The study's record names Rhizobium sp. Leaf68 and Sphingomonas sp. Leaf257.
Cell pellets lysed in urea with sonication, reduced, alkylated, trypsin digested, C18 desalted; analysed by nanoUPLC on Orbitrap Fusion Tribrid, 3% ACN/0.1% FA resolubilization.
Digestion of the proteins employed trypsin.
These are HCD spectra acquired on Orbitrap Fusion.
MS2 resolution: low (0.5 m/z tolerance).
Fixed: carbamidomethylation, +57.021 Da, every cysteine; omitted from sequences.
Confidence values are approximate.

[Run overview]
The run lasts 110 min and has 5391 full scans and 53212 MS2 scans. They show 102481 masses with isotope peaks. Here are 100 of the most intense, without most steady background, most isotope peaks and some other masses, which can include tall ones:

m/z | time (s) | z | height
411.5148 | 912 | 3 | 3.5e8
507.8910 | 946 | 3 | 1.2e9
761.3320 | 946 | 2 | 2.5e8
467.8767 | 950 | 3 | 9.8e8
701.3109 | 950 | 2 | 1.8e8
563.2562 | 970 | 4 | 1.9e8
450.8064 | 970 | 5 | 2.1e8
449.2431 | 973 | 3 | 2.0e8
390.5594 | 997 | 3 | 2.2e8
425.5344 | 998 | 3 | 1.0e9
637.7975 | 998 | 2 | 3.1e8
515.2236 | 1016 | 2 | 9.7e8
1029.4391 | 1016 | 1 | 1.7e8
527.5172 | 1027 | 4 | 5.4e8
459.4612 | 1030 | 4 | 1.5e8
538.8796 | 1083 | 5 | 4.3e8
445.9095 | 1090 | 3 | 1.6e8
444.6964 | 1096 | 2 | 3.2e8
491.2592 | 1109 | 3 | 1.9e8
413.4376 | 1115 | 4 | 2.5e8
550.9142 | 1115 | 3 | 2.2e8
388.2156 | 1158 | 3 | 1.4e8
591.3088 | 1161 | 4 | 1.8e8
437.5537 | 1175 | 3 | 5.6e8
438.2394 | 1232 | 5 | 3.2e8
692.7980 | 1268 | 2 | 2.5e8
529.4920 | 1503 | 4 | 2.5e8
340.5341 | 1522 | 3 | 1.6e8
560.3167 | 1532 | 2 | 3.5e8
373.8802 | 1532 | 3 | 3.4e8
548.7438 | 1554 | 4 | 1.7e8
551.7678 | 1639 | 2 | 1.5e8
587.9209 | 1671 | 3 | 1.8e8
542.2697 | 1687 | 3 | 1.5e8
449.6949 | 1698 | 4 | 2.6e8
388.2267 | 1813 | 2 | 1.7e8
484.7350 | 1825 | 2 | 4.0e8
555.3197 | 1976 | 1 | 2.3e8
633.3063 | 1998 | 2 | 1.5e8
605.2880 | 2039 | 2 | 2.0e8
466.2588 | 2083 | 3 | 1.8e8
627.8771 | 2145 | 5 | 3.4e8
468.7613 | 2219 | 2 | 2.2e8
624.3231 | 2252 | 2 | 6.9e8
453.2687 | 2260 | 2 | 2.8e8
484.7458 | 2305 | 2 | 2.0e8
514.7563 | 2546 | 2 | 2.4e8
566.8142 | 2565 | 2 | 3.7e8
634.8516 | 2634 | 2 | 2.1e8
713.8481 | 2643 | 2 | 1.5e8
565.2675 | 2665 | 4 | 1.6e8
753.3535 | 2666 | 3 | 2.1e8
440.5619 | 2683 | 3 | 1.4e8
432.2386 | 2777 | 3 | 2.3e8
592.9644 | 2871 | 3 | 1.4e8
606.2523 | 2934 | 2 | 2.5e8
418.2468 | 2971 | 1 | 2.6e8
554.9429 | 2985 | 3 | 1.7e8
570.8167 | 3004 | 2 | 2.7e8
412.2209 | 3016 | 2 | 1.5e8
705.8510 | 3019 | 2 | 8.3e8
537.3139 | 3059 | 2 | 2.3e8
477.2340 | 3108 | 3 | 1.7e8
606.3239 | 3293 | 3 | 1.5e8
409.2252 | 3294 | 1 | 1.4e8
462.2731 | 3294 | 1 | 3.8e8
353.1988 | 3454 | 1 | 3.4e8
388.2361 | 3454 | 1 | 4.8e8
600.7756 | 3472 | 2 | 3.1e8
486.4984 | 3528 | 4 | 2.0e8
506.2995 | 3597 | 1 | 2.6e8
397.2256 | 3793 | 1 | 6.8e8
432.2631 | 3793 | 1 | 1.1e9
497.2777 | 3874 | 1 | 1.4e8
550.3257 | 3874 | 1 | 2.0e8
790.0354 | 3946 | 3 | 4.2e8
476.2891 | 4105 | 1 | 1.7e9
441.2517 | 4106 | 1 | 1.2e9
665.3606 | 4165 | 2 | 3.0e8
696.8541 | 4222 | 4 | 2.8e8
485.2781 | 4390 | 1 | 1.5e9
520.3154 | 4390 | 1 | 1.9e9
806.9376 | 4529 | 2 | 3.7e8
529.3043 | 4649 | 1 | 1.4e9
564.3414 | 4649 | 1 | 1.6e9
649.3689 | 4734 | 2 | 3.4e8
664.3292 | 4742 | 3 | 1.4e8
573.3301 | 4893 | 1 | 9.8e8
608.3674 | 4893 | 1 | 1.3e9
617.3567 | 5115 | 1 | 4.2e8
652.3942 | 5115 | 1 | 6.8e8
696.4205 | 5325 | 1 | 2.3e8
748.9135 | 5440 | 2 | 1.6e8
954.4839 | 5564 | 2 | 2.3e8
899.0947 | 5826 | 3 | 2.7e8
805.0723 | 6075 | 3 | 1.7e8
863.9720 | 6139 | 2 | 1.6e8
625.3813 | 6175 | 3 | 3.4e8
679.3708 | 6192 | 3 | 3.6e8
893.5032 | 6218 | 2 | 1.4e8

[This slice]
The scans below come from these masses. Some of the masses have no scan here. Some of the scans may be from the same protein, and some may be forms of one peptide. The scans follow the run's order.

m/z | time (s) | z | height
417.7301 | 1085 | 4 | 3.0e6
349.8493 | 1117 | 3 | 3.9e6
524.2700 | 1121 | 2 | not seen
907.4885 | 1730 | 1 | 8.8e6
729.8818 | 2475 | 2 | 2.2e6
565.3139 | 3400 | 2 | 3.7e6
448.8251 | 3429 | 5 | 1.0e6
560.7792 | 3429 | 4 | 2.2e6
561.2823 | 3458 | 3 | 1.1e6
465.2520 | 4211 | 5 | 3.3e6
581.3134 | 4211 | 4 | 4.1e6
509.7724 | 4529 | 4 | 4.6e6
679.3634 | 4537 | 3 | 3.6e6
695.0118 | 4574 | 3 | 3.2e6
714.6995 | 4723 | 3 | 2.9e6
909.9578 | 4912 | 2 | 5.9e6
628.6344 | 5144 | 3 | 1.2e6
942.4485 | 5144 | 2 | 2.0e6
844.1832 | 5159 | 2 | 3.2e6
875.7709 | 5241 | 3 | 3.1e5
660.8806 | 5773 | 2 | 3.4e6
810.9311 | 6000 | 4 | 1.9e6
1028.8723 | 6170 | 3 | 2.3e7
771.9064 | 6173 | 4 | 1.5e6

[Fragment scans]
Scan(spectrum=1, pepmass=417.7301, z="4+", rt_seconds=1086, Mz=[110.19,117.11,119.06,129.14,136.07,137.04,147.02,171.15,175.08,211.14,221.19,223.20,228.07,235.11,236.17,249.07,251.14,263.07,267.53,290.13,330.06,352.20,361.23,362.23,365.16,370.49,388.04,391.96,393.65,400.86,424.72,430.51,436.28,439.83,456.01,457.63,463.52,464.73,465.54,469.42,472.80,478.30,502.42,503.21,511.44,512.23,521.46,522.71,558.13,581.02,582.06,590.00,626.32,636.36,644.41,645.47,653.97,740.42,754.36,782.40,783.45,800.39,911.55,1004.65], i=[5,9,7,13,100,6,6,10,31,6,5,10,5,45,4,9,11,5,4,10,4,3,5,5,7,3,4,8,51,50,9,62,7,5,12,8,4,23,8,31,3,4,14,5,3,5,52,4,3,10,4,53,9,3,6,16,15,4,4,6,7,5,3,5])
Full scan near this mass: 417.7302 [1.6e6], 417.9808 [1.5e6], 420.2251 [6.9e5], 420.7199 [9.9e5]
Call: YVVQHLKPAGREDR, probability 0.99
Ions assigned: imm. H 110.19, imm. Y 136.07, y1 175.08, a2 235.11, b2 263.07, y2 290.13, y6²⁺ 352.20, y7-H2O²⁺ 391.96, y10³⁺ 393.65, y7²⁺ 400.86, y8-H2O²⁺ 456.01, y8²⁺ 464.73, y12³⁺ 469.42, y13³⁺ 502.42, y9²⁺ 521.46, y10-H2O²⁺ 581.02, y10²⁺ 590.00, y11²⁺ 653.97, b6 740.42, y7 800.39

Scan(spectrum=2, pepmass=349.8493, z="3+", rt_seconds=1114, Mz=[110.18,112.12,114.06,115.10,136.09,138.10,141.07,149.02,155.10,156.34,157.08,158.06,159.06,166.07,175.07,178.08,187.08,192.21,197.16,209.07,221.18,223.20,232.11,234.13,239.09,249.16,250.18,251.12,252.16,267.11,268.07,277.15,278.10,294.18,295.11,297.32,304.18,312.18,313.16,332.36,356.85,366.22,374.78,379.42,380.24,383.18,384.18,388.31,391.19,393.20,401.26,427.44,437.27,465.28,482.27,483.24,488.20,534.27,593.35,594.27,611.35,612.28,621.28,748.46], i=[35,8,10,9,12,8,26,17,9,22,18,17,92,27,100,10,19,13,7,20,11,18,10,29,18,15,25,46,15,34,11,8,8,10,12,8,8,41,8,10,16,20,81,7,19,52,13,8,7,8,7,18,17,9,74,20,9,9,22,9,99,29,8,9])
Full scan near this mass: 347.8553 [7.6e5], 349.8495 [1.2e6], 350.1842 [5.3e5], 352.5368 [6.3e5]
Call: DALHEVAHR, probability 0.99
Ions assigned: imm. H 110.18, y1-H2O or y2²⁺ 157.08, a2 159.06, y1 175.07, b2 187.08, y2-H2O 294.18, y2-NH3 295.11, y5-H2O²⁺ 297.32, y2 312.18, y6²⁺ 374.78, y3 383.18, y3 M+1 384.18, b4 or b8²⁺ 437.27, y4 482.27, y4 M+1 483.24, y5 611.35, y5 M+1 612.28, y6 748.46

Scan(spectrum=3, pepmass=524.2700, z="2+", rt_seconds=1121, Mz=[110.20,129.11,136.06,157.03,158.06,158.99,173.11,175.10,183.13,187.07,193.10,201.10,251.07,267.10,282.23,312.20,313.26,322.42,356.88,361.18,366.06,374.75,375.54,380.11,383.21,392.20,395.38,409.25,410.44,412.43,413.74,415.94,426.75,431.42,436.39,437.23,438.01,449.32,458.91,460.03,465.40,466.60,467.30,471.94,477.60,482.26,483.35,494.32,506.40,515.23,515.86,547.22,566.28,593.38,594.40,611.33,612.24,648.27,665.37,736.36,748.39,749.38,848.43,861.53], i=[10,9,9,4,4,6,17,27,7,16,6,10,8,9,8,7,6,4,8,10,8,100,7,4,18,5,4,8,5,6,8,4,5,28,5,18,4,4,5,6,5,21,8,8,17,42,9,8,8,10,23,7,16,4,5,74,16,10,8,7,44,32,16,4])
Same neutral mass as scan 2, in a different charge state and at about the same time. Shared peaks include that scan's b2, y1, y2, y3, y4, y5, y6 and y6²⁺.
Call: DALHEVAHR, probability 0.99
Ions assigned: imm. H 110.20, y1-H2O 157.03, y1-NH3 158.06, a2 158.99, y1 175.10, b2 187.07, b3-H2O 282.23, y2 312.20, y6²⁺ 374.75, y3 383.21, a4 409.25, y7²⁺ 431.42, b4 437.23, y4 482.26, y4 M+1 483.35, parent-H2O²⁺ 515.23, b5 566.28, y5-H2O 593.38, y5-NH3 594.40, y5 611.33, y5 M+1 612.24, b6 665.37, b7 736.36, y6 748.39, y7 861.53

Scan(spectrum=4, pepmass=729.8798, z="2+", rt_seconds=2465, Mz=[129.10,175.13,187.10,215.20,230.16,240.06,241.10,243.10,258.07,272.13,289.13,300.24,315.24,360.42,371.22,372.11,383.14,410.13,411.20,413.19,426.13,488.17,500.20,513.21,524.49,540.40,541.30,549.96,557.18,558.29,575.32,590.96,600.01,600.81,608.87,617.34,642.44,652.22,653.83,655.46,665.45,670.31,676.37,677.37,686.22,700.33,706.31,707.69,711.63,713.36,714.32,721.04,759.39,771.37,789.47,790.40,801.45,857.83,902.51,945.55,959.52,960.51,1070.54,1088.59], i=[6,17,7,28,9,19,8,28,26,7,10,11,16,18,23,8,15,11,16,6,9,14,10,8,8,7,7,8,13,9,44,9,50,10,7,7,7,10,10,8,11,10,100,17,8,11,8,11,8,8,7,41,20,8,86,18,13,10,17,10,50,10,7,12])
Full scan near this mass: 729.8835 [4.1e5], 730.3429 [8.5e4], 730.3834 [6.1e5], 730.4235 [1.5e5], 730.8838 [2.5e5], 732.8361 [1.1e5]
Call: LEQEGLLTSQANR, probability 0.99
Ions assigned: y1 175.13, a2 215.20, b2 243.10, y2-NH3 272.13, y2 289.13, b3 371.22, b3 M+1 372.11, y4 488.17, b4 500.20, b5-NH3 540.40, b5 557.18, y5 575.32, y11-H2O²⁺ 600.01, y11²⁺ 608.87, a6 642.44, b6 670.31, y6 676.37, y6 M+1 677.37, parent-H2O²⁺ 721.04, y7-H2O 771.37, y7 789.47, y7 M+1 790.40, y8 902.51, y9 959.52, y9 M+1 960.51, y10-H2O 1070.54, y10 1088.59

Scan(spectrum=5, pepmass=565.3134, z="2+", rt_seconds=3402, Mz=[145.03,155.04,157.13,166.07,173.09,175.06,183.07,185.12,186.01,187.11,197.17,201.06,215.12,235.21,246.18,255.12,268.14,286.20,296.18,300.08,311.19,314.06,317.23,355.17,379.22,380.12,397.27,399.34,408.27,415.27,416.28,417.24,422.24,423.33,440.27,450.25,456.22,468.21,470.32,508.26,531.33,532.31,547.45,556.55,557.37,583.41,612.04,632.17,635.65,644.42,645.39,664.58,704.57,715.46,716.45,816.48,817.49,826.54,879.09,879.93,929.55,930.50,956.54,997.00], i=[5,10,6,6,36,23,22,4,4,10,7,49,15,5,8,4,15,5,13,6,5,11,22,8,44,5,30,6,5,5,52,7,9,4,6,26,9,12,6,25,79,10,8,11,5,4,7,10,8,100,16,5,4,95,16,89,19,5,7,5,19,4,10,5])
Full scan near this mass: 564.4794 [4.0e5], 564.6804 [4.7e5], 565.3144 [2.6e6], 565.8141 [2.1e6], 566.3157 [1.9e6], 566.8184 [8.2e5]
Call: EALTALDVAAR, probability 0.99
Ions assigned: y1-H2O 157.13, a2 173.09, y1 175.06, b2-H2O 183.07, b2 201.06, y2 246.18, a3 286.20, b3-H2O 296.18, b3 314.06, y3 317.23, b4-H2O 397.27, y4-NH3 399.34, b4 415.27, y4 416.28, y4 M+1 417.24, b5-H2O 468.21, y5 531.33, y5 M+1 532.31, parent-H2O²⁺ 556.55, y6 644.42, y6 M+1 645.39, y7 715.46, y7 M+1 716.45, y8 816.48, y8 M+1 817.49, y9 929.55, y9 M+1 930.50

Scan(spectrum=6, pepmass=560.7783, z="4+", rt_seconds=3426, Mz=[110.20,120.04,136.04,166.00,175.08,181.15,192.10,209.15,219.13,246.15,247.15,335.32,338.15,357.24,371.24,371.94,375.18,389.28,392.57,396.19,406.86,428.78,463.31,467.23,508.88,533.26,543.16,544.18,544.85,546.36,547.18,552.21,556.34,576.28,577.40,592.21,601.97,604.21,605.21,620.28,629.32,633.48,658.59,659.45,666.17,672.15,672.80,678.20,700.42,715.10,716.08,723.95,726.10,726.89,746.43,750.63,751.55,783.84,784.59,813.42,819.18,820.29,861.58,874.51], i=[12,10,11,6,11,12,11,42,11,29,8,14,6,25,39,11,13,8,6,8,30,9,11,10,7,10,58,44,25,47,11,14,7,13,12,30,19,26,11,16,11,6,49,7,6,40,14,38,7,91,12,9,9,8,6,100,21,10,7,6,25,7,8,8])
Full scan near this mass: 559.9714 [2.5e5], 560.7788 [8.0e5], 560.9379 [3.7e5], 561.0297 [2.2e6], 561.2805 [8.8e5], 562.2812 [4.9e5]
Call: AHEEHHALLDAWLARDEAR, probability 0.99
Ions assigned: imm. H 110.20, y1 175.08, a2 181.15, b2 209.15, y2 246.15, b3 338.15, y3-H2O or y9-H2O³⁺ 357.24, b6²⁺ 371.24, y3 375.18, b7²⁺ 406.86, b8²⁺ 463.31, b4 467.23, y14³⁺ 546.36, parent-H2O⁴⁺ 556.34, a5 576.28, y15³⁺ 592.21, y10²⁺ 601.97, b5 604.21, b5 M+1 605.21, y5-NH3 or y16-H2O³⁺ 629.32, y11²⁺ 658.59, y17³⁺ 678.20, y6-NH3 700.42, y12²⁺ 715.10, y18³⁺ 723.95, y13²⁺ 750.63, y7-NH3 813.42, y14²⁺ 819.18

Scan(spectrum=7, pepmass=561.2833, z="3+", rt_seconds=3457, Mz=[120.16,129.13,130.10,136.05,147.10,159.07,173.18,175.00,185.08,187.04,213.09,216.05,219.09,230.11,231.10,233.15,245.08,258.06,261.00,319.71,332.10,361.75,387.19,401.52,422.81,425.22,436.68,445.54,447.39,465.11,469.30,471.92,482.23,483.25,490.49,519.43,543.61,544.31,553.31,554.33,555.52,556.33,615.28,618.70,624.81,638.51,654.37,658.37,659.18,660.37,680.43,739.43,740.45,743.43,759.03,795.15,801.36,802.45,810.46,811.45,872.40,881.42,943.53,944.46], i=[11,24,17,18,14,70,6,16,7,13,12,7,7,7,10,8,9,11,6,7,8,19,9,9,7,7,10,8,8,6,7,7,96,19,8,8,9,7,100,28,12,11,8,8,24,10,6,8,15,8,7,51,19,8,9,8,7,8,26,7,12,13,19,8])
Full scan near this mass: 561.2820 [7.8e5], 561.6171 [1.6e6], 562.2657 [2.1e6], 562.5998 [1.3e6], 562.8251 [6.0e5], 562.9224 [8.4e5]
Call: LSKPDPYAAWAGYSR, probability 0.99
Ions assigned: imm. Y 136.05, imm. W 159.07, a2 173.18, y1 175.00, y3²⁺ 213.09, b6²⁺ 319.71, b7²⁺ 401.52, y3 425.22, b8²⁺ 436.68, y4 482.23, y4 M+1 483.25, y5 553.31, y5 M+1 554.33, b6 638.51, y6 739.43, y6 M+1 740.45, b7 801.36, y7 810.46, y7 M+1 811.45, b8 872.40, y8 881.42, b9 943.53, b9 M+1 944.46

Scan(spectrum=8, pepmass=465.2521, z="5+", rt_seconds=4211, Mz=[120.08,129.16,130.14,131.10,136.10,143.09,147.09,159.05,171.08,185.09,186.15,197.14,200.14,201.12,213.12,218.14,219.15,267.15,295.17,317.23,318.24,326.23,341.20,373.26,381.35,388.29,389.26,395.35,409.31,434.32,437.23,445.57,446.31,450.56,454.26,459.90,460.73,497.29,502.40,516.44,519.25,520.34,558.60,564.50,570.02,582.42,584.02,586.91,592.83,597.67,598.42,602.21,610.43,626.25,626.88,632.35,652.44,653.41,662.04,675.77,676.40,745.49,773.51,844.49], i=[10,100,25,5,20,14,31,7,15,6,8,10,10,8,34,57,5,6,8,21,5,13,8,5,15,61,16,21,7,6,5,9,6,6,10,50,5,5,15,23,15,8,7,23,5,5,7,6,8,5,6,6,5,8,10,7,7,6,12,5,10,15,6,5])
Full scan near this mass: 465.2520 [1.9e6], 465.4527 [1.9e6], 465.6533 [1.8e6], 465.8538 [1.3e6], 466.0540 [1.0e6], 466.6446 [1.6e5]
Call: TGKFFAHELYGVKPDIMAVAK, probability 0.99
Ions assigned: imm. F 120.08, y1-H2O 129.16, imm. Y 136.10, y1 147.09, b2 159.05, y2-H2O 200.14, y2 218.14, y3 317.23, y4 388.29, y4 M+1 389.26, b7²⁺ 395.35, b4 434.32, b8²⁺ 459.90, b9²⁺ 516.44, y5 519.25, b11²⁺ 626.25, y6 632.35, b6 652.44, b12²⁺ 675.77, y8 844.49

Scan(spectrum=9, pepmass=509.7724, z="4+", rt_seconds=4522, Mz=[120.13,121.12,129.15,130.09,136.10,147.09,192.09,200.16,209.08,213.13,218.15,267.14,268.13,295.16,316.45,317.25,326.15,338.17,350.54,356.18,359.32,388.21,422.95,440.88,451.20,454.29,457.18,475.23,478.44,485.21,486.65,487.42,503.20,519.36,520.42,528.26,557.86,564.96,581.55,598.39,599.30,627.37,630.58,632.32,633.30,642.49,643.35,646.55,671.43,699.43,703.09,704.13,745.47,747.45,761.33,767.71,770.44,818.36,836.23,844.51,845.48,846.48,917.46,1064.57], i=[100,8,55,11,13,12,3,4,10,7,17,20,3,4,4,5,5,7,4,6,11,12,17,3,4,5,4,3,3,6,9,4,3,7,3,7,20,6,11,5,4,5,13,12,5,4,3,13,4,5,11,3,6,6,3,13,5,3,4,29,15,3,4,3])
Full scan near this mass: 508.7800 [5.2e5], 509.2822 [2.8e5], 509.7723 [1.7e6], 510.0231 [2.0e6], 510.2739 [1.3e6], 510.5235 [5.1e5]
Against scan 8, the neutral mass is about 286.16 Da lighter. The peaks in common include that scan's y1, y2, y3, y4, y5 and y8.
Call: FFAHELYGVKPDIMAVAK, probability 0.99
Ions assigned: imm. F 120.13, y1-H2O 129.15, imm. Y 136.10, y1 147.09, y2-H2O 200.16, y2 218.15, a2 267.14, b2 295.16, y3 317.25, a3 338.17, y4 388.21, y8²⁺ 422.95, a4 475.23, b4-H2O 485.21, y9²⁺ 486.65, b4 503.20, y5 519.36, y15³⁺ 557.86, y11²⁺ 564.96, y16³⁺ 581.55, y17³⁺ or b17³⁺ 630.58, b5 or y6 632.32, y12²⁺ 646.55, y13²⁺ or b12²⁺ 703.09, b6 745.47, y7 747.45, y14²⁺ 767.71, y8 844.51, y8 M+1 845.48, b9 1064.57

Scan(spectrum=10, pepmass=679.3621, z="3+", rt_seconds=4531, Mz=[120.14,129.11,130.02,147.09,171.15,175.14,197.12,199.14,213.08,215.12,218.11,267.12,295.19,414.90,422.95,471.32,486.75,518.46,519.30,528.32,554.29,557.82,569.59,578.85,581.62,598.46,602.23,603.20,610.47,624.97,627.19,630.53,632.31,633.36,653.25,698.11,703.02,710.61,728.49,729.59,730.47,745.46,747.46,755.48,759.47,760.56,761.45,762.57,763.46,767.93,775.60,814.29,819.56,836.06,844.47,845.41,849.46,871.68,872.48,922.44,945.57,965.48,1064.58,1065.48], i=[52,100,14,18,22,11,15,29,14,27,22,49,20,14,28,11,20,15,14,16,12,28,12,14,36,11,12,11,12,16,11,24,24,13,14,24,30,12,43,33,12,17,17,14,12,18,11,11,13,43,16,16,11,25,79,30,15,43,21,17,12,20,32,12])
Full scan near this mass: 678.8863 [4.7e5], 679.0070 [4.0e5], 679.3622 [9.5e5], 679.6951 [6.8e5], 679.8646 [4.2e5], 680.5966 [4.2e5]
Same neutral mass as scan 9, at another charge and at about the same time. Recurring here: scan 9's y1, y2, y5, y7, y8, y8²⁺, y9²⁺ and y16³⁺.
Call: FFAHELYGVKPDIMAVAK, probability 0.99
Ions assigned: imm. F 120.14, y1-H2O 129.11, y1 147.09, y2 218.11, a2 267.12, b2 295.19, y8²⁺ 422.95, y9²⁺ 486.75, y5 519.30, y16³⁺ 581.62, b5 or y6 632.31, y13²⁺ or b12²⁺ 703.02, b6 745.46, y7 747.46, b13²⁺ 759.47, y15²⁺ 836.06, y8 844.47, y8 M+1 845.41, y16²⁺ 871.68, b8 965.48, b9 1064.58, b9 M+1 1065.48

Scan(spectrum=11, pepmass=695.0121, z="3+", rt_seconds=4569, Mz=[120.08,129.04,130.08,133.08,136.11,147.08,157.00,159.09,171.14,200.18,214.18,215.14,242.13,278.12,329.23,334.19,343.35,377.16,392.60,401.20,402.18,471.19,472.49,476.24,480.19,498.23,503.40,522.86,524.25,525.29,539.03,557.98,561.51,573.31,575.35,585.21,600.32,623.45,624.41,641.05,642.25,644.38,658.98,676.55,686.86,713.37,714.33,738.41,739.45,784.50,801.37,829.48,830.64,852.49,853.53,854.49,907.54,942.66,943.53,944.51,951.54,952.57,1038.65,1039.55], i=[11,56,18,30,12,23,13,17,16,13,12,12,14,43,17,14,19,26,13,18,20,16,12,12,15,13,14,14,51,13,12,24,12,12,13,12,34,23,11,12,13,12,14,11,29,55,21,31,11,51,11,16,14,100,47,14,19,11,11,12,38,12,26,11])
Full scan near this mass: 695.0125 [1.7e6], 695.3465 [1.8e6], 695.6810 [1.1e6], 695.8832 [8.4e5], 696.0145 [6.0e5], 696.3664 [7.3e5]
Call: AKGVDEIACTSVNDVFVMK, probability 0.99
Ions assigned: imm. F 120.08, y1-H2O or b3²⁺ 129.04, y1 147.08, b2 200.18, y2 278.12, y3 377.16, b5 471.19, y4 524.25, y4 M+1 525.29, b11-H2O²⁺ 557.98, b6 600.32, y5 623.45, y5 M+1 624.41, b7 713.37, b7 M+1 714.33, y6 738.41, y6 M+1 739.45, b8 784.50, y7 852.49, y7 M+1 853.53, y17²⁺ 942.66, b9 944.51, y8 951.54, y8 M+1 952.57, y9 1038.65, y9 M+1 1039.55

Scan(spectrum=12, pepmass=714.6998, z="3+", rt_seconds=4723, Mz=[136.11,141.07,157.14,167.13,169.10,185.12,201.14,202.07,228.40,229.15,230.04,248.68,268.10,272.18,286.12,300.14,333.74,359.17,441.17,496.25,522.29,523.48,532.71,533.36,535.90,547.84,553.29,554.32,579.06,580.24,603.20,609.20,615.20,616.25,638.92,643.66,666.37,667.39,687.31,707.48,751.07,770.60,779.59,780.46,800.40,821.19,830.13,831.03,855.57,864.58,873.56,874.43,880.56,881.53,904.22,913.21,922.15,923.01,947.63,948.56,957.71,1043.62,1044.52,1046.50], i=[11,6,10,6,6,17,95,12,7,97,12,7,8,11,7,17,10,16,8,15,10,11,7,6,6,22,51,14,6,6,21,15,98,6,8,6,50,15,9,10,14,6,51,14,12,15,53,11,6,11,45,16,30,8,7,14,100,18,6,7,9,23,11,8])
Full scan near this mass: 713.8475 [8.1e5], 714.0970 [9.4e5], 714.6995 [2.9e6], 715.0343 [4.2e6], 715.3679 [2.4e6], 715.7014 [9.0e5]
Call: DLAPSTGSGAELYTIIGHSPR, probability 0.99
Ions assigned: imm. Y 136.11, y1-H2O 157.14, a2 201.14, b2 229.15, y4²⁺ 248.68, y2 272.18, b3 300.14, y6²⁺ 333.74, y3 359.17, y4 496.25, y9²⁺ 522.29, y5 553.29, y5 M+1 554.32, y10²⁺ 579.06, y18³⁺ 615.20, y6 666.37, y6 M+1 667.39, y13²⁺ 707.48, y14²⁺ 751.07, y15-H2O²⁺ 770.60, y15²⁺ or y7 779.59, y16²⁺ 830.13, y17-H2O²⁺ 864.58, y17²⁺ 873.56, y8 880.56, y8 M+1 881.53, y18-H2O²⁺ 913.21, y18²⁺ 922.15, y19-H2O²⁺ 948.56, y19²⁺ 957.71, y9 1043.62, y9 M+1 1044.52

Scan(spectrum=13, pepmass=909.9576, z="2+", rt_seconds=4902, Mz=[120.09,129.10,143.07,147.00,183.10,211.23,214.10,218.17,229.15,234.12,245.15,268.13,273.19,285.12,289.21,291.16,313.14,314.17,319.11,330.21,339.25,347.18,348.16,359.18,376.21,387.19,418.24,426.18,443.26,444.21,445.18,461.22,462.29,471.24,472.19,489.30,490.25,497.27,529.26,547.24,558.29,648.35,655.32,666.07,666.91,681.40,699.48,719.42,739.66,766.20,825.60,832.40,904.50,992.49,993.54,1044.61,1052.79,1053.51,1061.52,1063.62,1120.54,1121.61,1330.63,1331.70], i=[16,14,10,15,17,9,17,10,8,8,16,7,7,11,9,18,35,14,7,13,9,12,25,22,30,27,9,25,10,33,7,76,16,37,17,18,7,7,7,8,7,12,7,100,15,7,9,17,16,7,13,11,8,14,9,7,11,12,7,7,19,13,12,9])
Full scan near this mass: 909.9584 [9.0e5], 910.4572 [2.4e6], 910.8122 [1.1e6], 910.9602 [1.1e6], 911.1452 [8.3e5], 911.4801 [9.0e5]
Call: GIGGGFPLGACLATEEAAK, probability 0.99
Ions assigned: imm. F 120.09, y1-H2O 129.10, a2 143.07, y1 147.00, y2 218.17, b4-NH3 268.13, b4 285.12, y3 289.21, y4 418.24, a6 461.22, b6-H2O 471.24, b6 489.30, b6 M+1 490.25, y5-H2O 529.26, y5 547.24, a7 558.29, y6 648.35, y13²⁺ 666.07, b8-H2O 681.40, b8 699.48, y7 719.42, y14²⁺ 739.66, y8 832.40, y9 992.49, y9 M+1 993.54, y10 1063.62, y11 1120.54, y11 M+1 1121.61, y13 1330.63, y13 M+1 1331.70

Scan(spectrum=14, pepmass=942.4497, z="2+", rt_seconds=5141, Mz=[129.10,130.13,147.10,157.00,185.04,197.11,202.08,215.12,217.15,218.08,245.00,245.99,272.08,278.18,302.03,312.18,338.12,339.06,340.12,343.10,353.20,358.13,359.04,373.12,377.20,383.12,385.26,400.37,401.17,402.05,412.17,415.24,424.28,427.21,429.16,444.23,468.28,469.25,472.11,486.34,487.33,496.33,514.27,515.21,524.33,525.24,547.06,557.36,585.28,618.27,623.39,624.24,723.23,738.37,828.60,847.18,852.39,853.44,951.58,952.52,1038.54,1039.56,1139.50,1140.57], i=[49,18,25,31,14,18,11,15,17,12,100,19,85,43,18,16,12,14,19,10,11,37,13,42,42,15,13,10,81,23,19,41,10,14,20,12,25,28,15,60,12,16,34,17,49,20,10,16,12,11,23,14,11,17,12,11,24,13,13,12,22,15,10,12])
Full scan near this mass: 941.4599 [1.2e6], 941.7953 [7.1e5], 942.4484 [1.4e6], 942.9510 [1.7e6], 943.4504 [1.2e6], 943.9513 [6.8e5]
Against scan 11, the neutral mass is about 199.13 Da lighter. Shared peaks include scan 11's y2, y3, y4, y5, y6, y7, y8 and y9. Shifted by that mass: that scan's b5 to 272.08 (b3 here), b6 to 401.17 (b4 here), b7 to 514.27 (b5 here), b8 to 585.28 (b6 here).
Call: GVDEIACTSVNDVFVMK, probability 0.99
Ions assigned: a2 129.10, y1 147.10, b2 157.00, b3 272.08, y2 278.18, y3 377.20, b4-H2O 383.12, b4 401.17, b4 M+1 402.05, b5-H2O 496.33, b5 514.27, y4 524.33, y4 M+1 525.24, a6 557.36, b6 585.28, y5 623.39, y6 738.37, y7 852.39, y7 M+1 853.44, y8 951.58, y9 1038.54, y9 M+1 1039.56, y10 1139.50

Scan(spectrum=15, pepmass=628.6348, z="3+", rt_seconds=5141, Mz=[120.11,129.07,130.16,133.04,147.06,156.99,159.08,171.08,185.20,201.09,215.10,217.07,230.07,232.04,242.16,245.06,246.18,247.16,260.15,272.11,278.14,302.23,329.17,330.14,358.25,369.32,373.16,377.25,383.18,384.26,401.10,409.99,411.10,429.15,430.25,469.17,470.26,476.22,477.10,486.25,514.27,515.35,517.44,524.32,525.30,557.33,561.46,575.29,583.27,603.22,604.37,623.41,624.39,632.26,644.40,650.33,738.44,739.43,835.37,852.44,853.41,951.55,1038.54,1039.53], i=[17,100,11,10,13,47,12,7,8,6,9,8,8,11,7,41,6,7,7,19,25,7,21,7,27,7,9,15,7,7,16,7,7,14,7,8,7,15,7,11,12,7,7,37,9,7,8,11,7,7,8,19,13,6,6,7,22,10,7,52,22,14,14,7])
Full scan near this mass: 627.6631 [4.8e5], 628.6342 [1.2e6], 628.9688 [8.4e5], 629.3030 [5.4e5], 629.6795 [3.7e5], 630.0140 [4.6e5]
The same neutral mass as scan 14, at another charge and at about the same time. The peaks in common include scan 14's y2, y3, y4, y5, y6, y7, y8 and y9.
Call: GVDEIACTSVNDVFVMK, probability 0.99
Ions assigned: imm. F 120.11, a2 or y1-H2O 129.07, y1 147.06, b2 156.99, y2-H2O 260.15, b3 272.11, y2 278.14, a4 or b7²⁺ 373.16, y3 377.25, b4-H2O 383.18, b4 401.10, y8²⁺ 476.22, a5 486.25, b5 514.27, y4 524.32, y4 M+1 525.30, a6 557.33, y10-H2O²⁺ 561.46, y5 623.41, y11²⁺ 650.33, y6 738.44, y6 M+1 739.43, y7-NH3 835.37, y7 852.44, y7 M+1 853.41, y8 951.55, y9 1038.54, y9 M+1 1039.53

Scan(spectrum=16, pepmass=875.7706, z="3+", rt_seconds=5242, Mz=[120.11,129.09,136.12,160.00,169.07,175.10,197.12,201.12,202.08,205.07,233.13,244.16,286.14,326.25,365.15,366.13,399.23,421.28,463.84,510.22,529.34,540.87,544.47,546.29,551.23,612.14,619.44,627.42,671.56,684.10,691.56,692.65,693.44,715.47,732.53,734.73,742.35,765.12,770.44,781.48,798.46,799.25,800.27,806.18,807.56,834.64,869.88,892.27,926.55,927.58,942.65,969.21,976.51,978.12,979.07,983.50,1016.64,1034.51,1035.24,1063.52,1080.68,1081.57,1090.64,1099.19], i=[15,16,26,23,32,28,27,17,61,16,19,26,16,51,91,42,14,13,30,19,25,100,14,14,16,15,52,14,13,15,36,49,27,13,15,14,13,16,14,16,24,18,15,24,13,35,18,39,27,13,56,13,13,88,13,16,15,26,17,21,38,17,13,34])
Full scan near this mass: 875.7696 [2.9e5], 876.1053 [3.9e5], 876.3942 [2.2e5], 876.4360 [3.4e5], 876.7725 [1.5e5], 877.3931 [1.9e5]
Call: MTPVEIATDGACKGNPGPGGWGALIR, probability 0.99
Ions assigned: y1 175.10, y3²⁺ 201.12, a2 205.07, b2 233.13, y9²⁺ 463.84, y5 529.34, y11²⁺ 540.87, y6 715.47, b7 742.35, y15²⁺ 770.44, y16²⁺ 806.18, y17²⁺ 834.64, parent-H2O³⁺ 869.88, y18²⁺ 892.27, y9 926.55, y19²⁺ 942.65, y20²⁺ 978.12, y10 983.50, y21²⁺ 1034.51, y11-NH3 1063.52, y11 1080.68, y11 M+1 1081.57, y22²⁺ 1099.19

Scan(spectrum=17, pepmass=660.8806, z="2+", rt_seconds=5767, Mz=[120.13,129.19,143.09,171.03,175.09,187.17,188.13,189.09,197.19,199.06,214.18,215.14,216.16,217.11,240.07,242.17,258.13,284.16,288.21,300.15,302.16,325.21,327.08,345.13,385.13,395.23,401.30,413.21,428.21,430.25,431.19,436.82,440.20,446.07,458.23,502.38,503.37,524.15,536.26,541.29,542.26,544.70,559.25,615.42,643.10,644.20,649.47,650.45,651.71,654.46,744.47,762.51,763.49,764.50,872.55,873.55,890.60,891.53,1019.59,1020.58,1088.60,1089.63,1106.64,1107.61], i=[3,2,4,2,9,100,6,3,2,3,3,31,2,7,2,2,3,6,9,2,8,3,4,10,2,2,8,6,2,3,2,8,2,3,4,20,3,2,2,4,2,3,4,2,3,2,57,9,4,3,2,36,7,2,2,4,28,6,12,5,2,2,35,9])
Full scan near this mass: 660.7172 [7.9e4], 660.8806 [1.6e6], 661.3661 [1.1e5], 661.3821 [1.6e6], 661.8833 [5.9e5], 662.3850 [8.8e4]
Call: TLSEQIFTIIR, probability 0.99
Ions assigned: imm. F 120.13, y1 175.09, a2 187.17, b2-H2O 197.19, b2 215.14, b3-H2O 284.16, y2 288.21, b3 302.16, y5²⁺ 325.21, y3 401.30, b4-H2O 413.21, b4 431.19, y4 502.38, y4 M+1 503.37, b5-H2O 541.29, b5 559.25, y5 649.47, y5 M+1 650.45, b6-H2O 654.46, y6-H2O 744.47, y6 762.51, y6 M+1 763.49, y7-H2O 872.55, y7-NH3 873.55, y7 890.60, y7 M+1 891.53, y8 1019.59, y8 M+1 1020.58, y9-H2O 1088.60, y9 1106.64, y9 M+1 1107.61

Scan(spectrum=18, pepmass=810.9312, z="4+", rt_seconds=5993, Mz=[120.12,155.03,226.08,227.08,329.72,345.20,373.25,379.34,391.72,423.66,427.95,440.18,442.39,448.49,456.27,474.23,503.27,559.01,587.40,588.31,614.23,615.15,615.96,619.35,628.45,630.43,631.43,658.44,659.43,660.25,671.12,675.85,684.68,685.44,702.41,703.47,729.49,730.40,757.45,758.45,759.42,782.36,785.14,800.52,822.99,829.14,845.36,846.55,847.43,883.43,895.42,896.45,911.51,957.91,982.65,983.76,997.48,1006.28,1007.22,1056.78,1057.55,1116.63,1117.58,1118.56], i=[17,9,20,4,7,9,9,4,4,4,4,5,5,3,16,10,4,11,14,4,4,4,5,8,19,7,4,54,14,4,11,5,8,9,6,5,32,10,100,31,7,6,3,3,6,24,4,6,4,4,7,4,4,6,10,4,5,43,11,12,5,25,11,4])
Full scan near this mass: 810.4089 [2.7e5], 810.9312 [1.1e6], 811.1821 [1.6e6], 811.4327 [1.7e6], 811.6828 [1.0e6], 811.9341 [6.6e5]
Call: RVALFAVPGAFTPTCSAQHLPGFIAQADAVK, probability 0.99
Ions assigned: imm. F 120.12, b6²⁺ 329.72, b7²⁺ 379.34, b8²⁺ 427.95, b4 440.18, b9²⁺ 456.27, y5 503.27, y11²⁺ 559.01, b5 587.40, b5 M+1 588.31, a6 630.43, b6 658.44, b6 M+1 659.43, y19³⁺ 671.12, y7-NH3 685.44, y7 702.41, a7 729.49, b7 757.45, b7 M+1 758.45, y24³⁺ 829.14, b9 911.51, b10 982.65, b10 M+1 983.76, y19²⁺ 1006.28, y20²⁺ 1056.78, y11 1116.63, y11 M+1 1117.58

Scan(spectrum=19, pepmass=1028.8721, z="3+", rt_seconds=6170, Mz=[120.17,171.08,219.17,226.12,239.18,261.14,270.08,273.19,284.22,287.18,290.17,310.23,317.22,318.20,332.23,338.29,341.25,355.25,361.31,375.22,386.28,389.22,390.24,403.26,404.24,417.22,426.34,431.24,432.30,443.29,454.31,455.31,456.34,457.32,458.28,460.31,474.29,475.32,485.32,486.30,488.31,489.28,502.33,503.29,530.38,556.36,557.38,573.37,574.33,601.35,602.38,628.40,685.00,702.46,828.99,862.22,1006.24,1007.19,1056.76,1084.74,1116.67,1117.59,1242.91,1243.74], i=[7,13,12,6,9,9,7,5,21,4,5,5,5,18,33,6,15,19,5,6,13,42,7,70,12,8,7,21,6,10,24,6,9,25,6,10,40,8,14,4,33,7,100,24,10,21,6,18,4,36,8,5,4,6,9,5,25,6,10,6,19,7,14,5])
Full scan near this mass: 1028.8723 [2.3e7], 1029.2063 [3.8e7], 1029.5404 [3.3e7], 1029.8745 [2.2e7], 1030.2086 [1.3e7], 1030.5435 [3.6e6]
Against scan 18, this peptide measures about 156.10 Da lighter. The peaks in common include that scan's y5, y7, y11, y19²⁺, y20²⁺ and y24³⁺. Shifted by that mass: that scan's b4 to 284.22 (b3 here), b5 to 431.24 (b4 here), b6 to 502.33 (b5 here), b7 to 601.35 (b6 here).
Call: VALFAVPGAFTPTCSAQHLPGFIAQADAVK, probability 0.90
Ions assigned: imm. F 120.17, b2 171.08, b3 284.22, y3 317.22, a4 403.26, b4 431.24, a5 474.29, y5-H2O 485.32, b5 502.33, y5 503.29, a6 573.37, b6 601.35, b6 M+1 602.38, y7 702.46, y24³⁺ 828.99, y19²⁺ 1006.24, y20²⁺ 1056.76, y11 1116.67, y11 M+1 1117.59, y24²⁺ 1242.91

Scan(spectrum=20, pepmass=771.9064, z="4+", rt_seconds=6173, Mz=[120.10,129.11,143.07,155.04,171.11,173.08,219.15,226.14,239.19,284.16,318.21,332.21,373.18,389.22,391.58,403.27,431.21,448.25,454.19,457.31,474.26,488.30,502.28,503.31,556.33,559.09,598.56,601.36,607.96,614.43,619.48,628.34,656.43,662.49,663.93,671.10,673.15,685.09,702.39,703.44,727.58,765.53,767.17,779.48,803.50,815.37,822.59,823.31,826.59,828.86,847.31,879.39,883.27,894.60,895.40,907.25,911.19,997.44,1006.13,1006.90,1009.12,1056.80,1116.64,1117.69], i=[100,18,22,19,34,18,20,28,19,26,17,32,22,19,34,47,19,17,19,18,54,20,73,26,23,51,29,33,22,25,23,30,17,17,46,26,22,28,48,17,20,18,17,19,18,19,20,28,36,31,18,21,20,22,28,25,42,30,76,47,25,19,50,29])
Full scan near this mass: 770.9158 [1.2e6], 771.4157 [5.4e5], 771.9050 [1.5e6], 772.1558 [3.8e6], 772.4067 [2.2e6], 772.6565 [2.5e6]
The same neutral mass as scan 19, at another charge and at about the same time. The peaks in common include that scan's b5, b6, y5, y7, y11, y19²⁺, y20²⁺ and y24³⁺.
Call: VALFAVPGAFTPTCSAQHLPGFIAQADAVK, probability 0.90
Ions assigned: imm. F 120.10, y1-H2O 129.11, a2 or b3²⁺ 143.07, b2 171.11, b3 284.16, a4 403.27, b4 431.21, a5 474.26, b5 502.28, y5 503.31, y11²⁺ 559.09, b6 601.36, y7 702.39, y7 M+1 703.44, y8 815.37, b9 826.59, y24³⁺ 828.86, y17²⁺ 907.25, y19²⁺ 1006.13, y20²⁺ 1056.80, y11 1116.64, y11 M+1 1117.69

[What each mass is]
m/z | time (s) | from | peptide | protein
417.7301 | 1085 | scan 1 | YVVQHLKPAGREDR | GntR family transcriptional regulator (A0ABU5LLR1)
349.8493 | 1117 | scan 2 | DALHEVAHR | GntR family transcriptional regulator (A0ABU5LLR1)
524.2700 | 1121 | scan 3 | DALHEVAHR | GntR family transcriptional regulator (A0ABU5LLR1)
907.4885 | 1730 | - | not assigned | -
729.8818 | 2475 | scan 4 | LEQEGLLTSQANR | GntR family transcriptional regulator (A0ABU5LLR1)
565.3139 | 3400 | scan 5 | EALTALDVAAR | GntR family transcriptional regulator (A0ABU5LLR1)
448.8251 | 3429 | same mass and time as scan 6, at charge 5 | AHEEHHALLDAWLARDEAR | GntR family transcriptional regulator (A0ABU5LLR1)
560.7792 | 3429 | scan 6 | AHEEHHALLDAWLARDEAR | GntR family transcriptional regulator (A0ABU5LLR1)
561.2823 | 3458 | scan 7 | LSKPDPYAAWAGYSR | Peptidylprolyl isomerase (A0ABU5LN64)
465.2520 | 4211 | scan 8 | TGKFFAHELYGVKPDIMAVAK | argD
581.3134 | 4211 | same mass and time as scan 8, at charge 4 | TGKFFAHELYGVKPDIMAVAK | argD
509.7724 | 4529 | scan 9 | FFAHELYGVKPDIMAVAK | argD
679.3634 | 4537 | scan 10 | FFAHELYGVKPDIMAVAK | argD
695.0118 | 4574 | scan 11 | AKGVDEIACTSVNDVFVMK | Glutathione-dependent peroxiredoxin (A0ABU5LNV7)
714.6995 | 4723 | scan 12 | DLAPSTGSGAELYTIIGHSPR | Peptidylprolyl isomerase (A0ABU5LN64)
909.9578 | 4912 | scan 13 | GIGGGFPLGACLATEEAAK | argD
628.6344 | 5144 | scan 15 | GVDEIACTSVNDVFVMK | Glutathione-dependent peroxiredoxin (A0ABU5LNV7)
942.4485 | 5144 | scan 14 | GVDEIACTSVNDVFVMK | Glutathione-dependent peroxiredoxin (A0ABU5LNV7)
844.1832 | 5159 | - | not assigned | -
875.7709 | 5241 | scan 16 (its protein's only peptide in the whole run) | MTPVEIATDGACKGNPGPGGWGALIR | rnhA (rests on one peptide)
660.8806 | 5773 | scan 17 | TLSEQIFTIIR | GntR family transcriptional regulator (A0ABU5LLR1)
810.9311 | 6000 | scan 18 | RVALFAVPGAFTPTCSAQHLPGFIAQADAVK | Glutathione-dependent peroxiredoxin (A0ABU5LNV7)
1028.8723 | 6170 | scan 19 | VALFAVPGAFTPTCSAQHLPGFIAQADAVK | Glutathione-dependent peroxiredoxin (A0ABU5LNV7)
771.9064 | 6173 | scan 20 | VALFAVPGAFTPTCSAQHLPGFIAQADAVK | Glutathione-dependent peroxiredoxin (A0ABU5LNV7)

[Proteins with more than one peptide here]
- Scans 1, 2, 3, 4, 5, 6 and 17: 6 peptides of GntR family transcriptional regulator (N4G62_01430, A0ABU5LLR1, Sphingomonas sanguinis). These scans cover residues 7-17, 54-66, 110-129 and 160-192 of its 214 residues.
- Scans 7 and 12: 2 peptides of Peptidylprolyl isomerase (N4G62_03760, A0ABU5LN64, Sphingomonas sanguinis). These scans cover residues 125-139 and 165-185 of its 288 residues.
- Scans 8, 9, 10 and 13: 3 peptides of Acetylornithine aminotransferase (argD, A0A147JA06, Sphingomonas sanguinis). These scans cover residues 224-263 of its 396 residues.
- Scans 11, 14, 15, 18, 19 and 20: 4 peptides of Glutathione-dependent peroxiredoxin (N4G62_06165, A0ABU5LNV7, Sphingomonas sanguinis). These scans cover residues 35-84 of its 159 residues.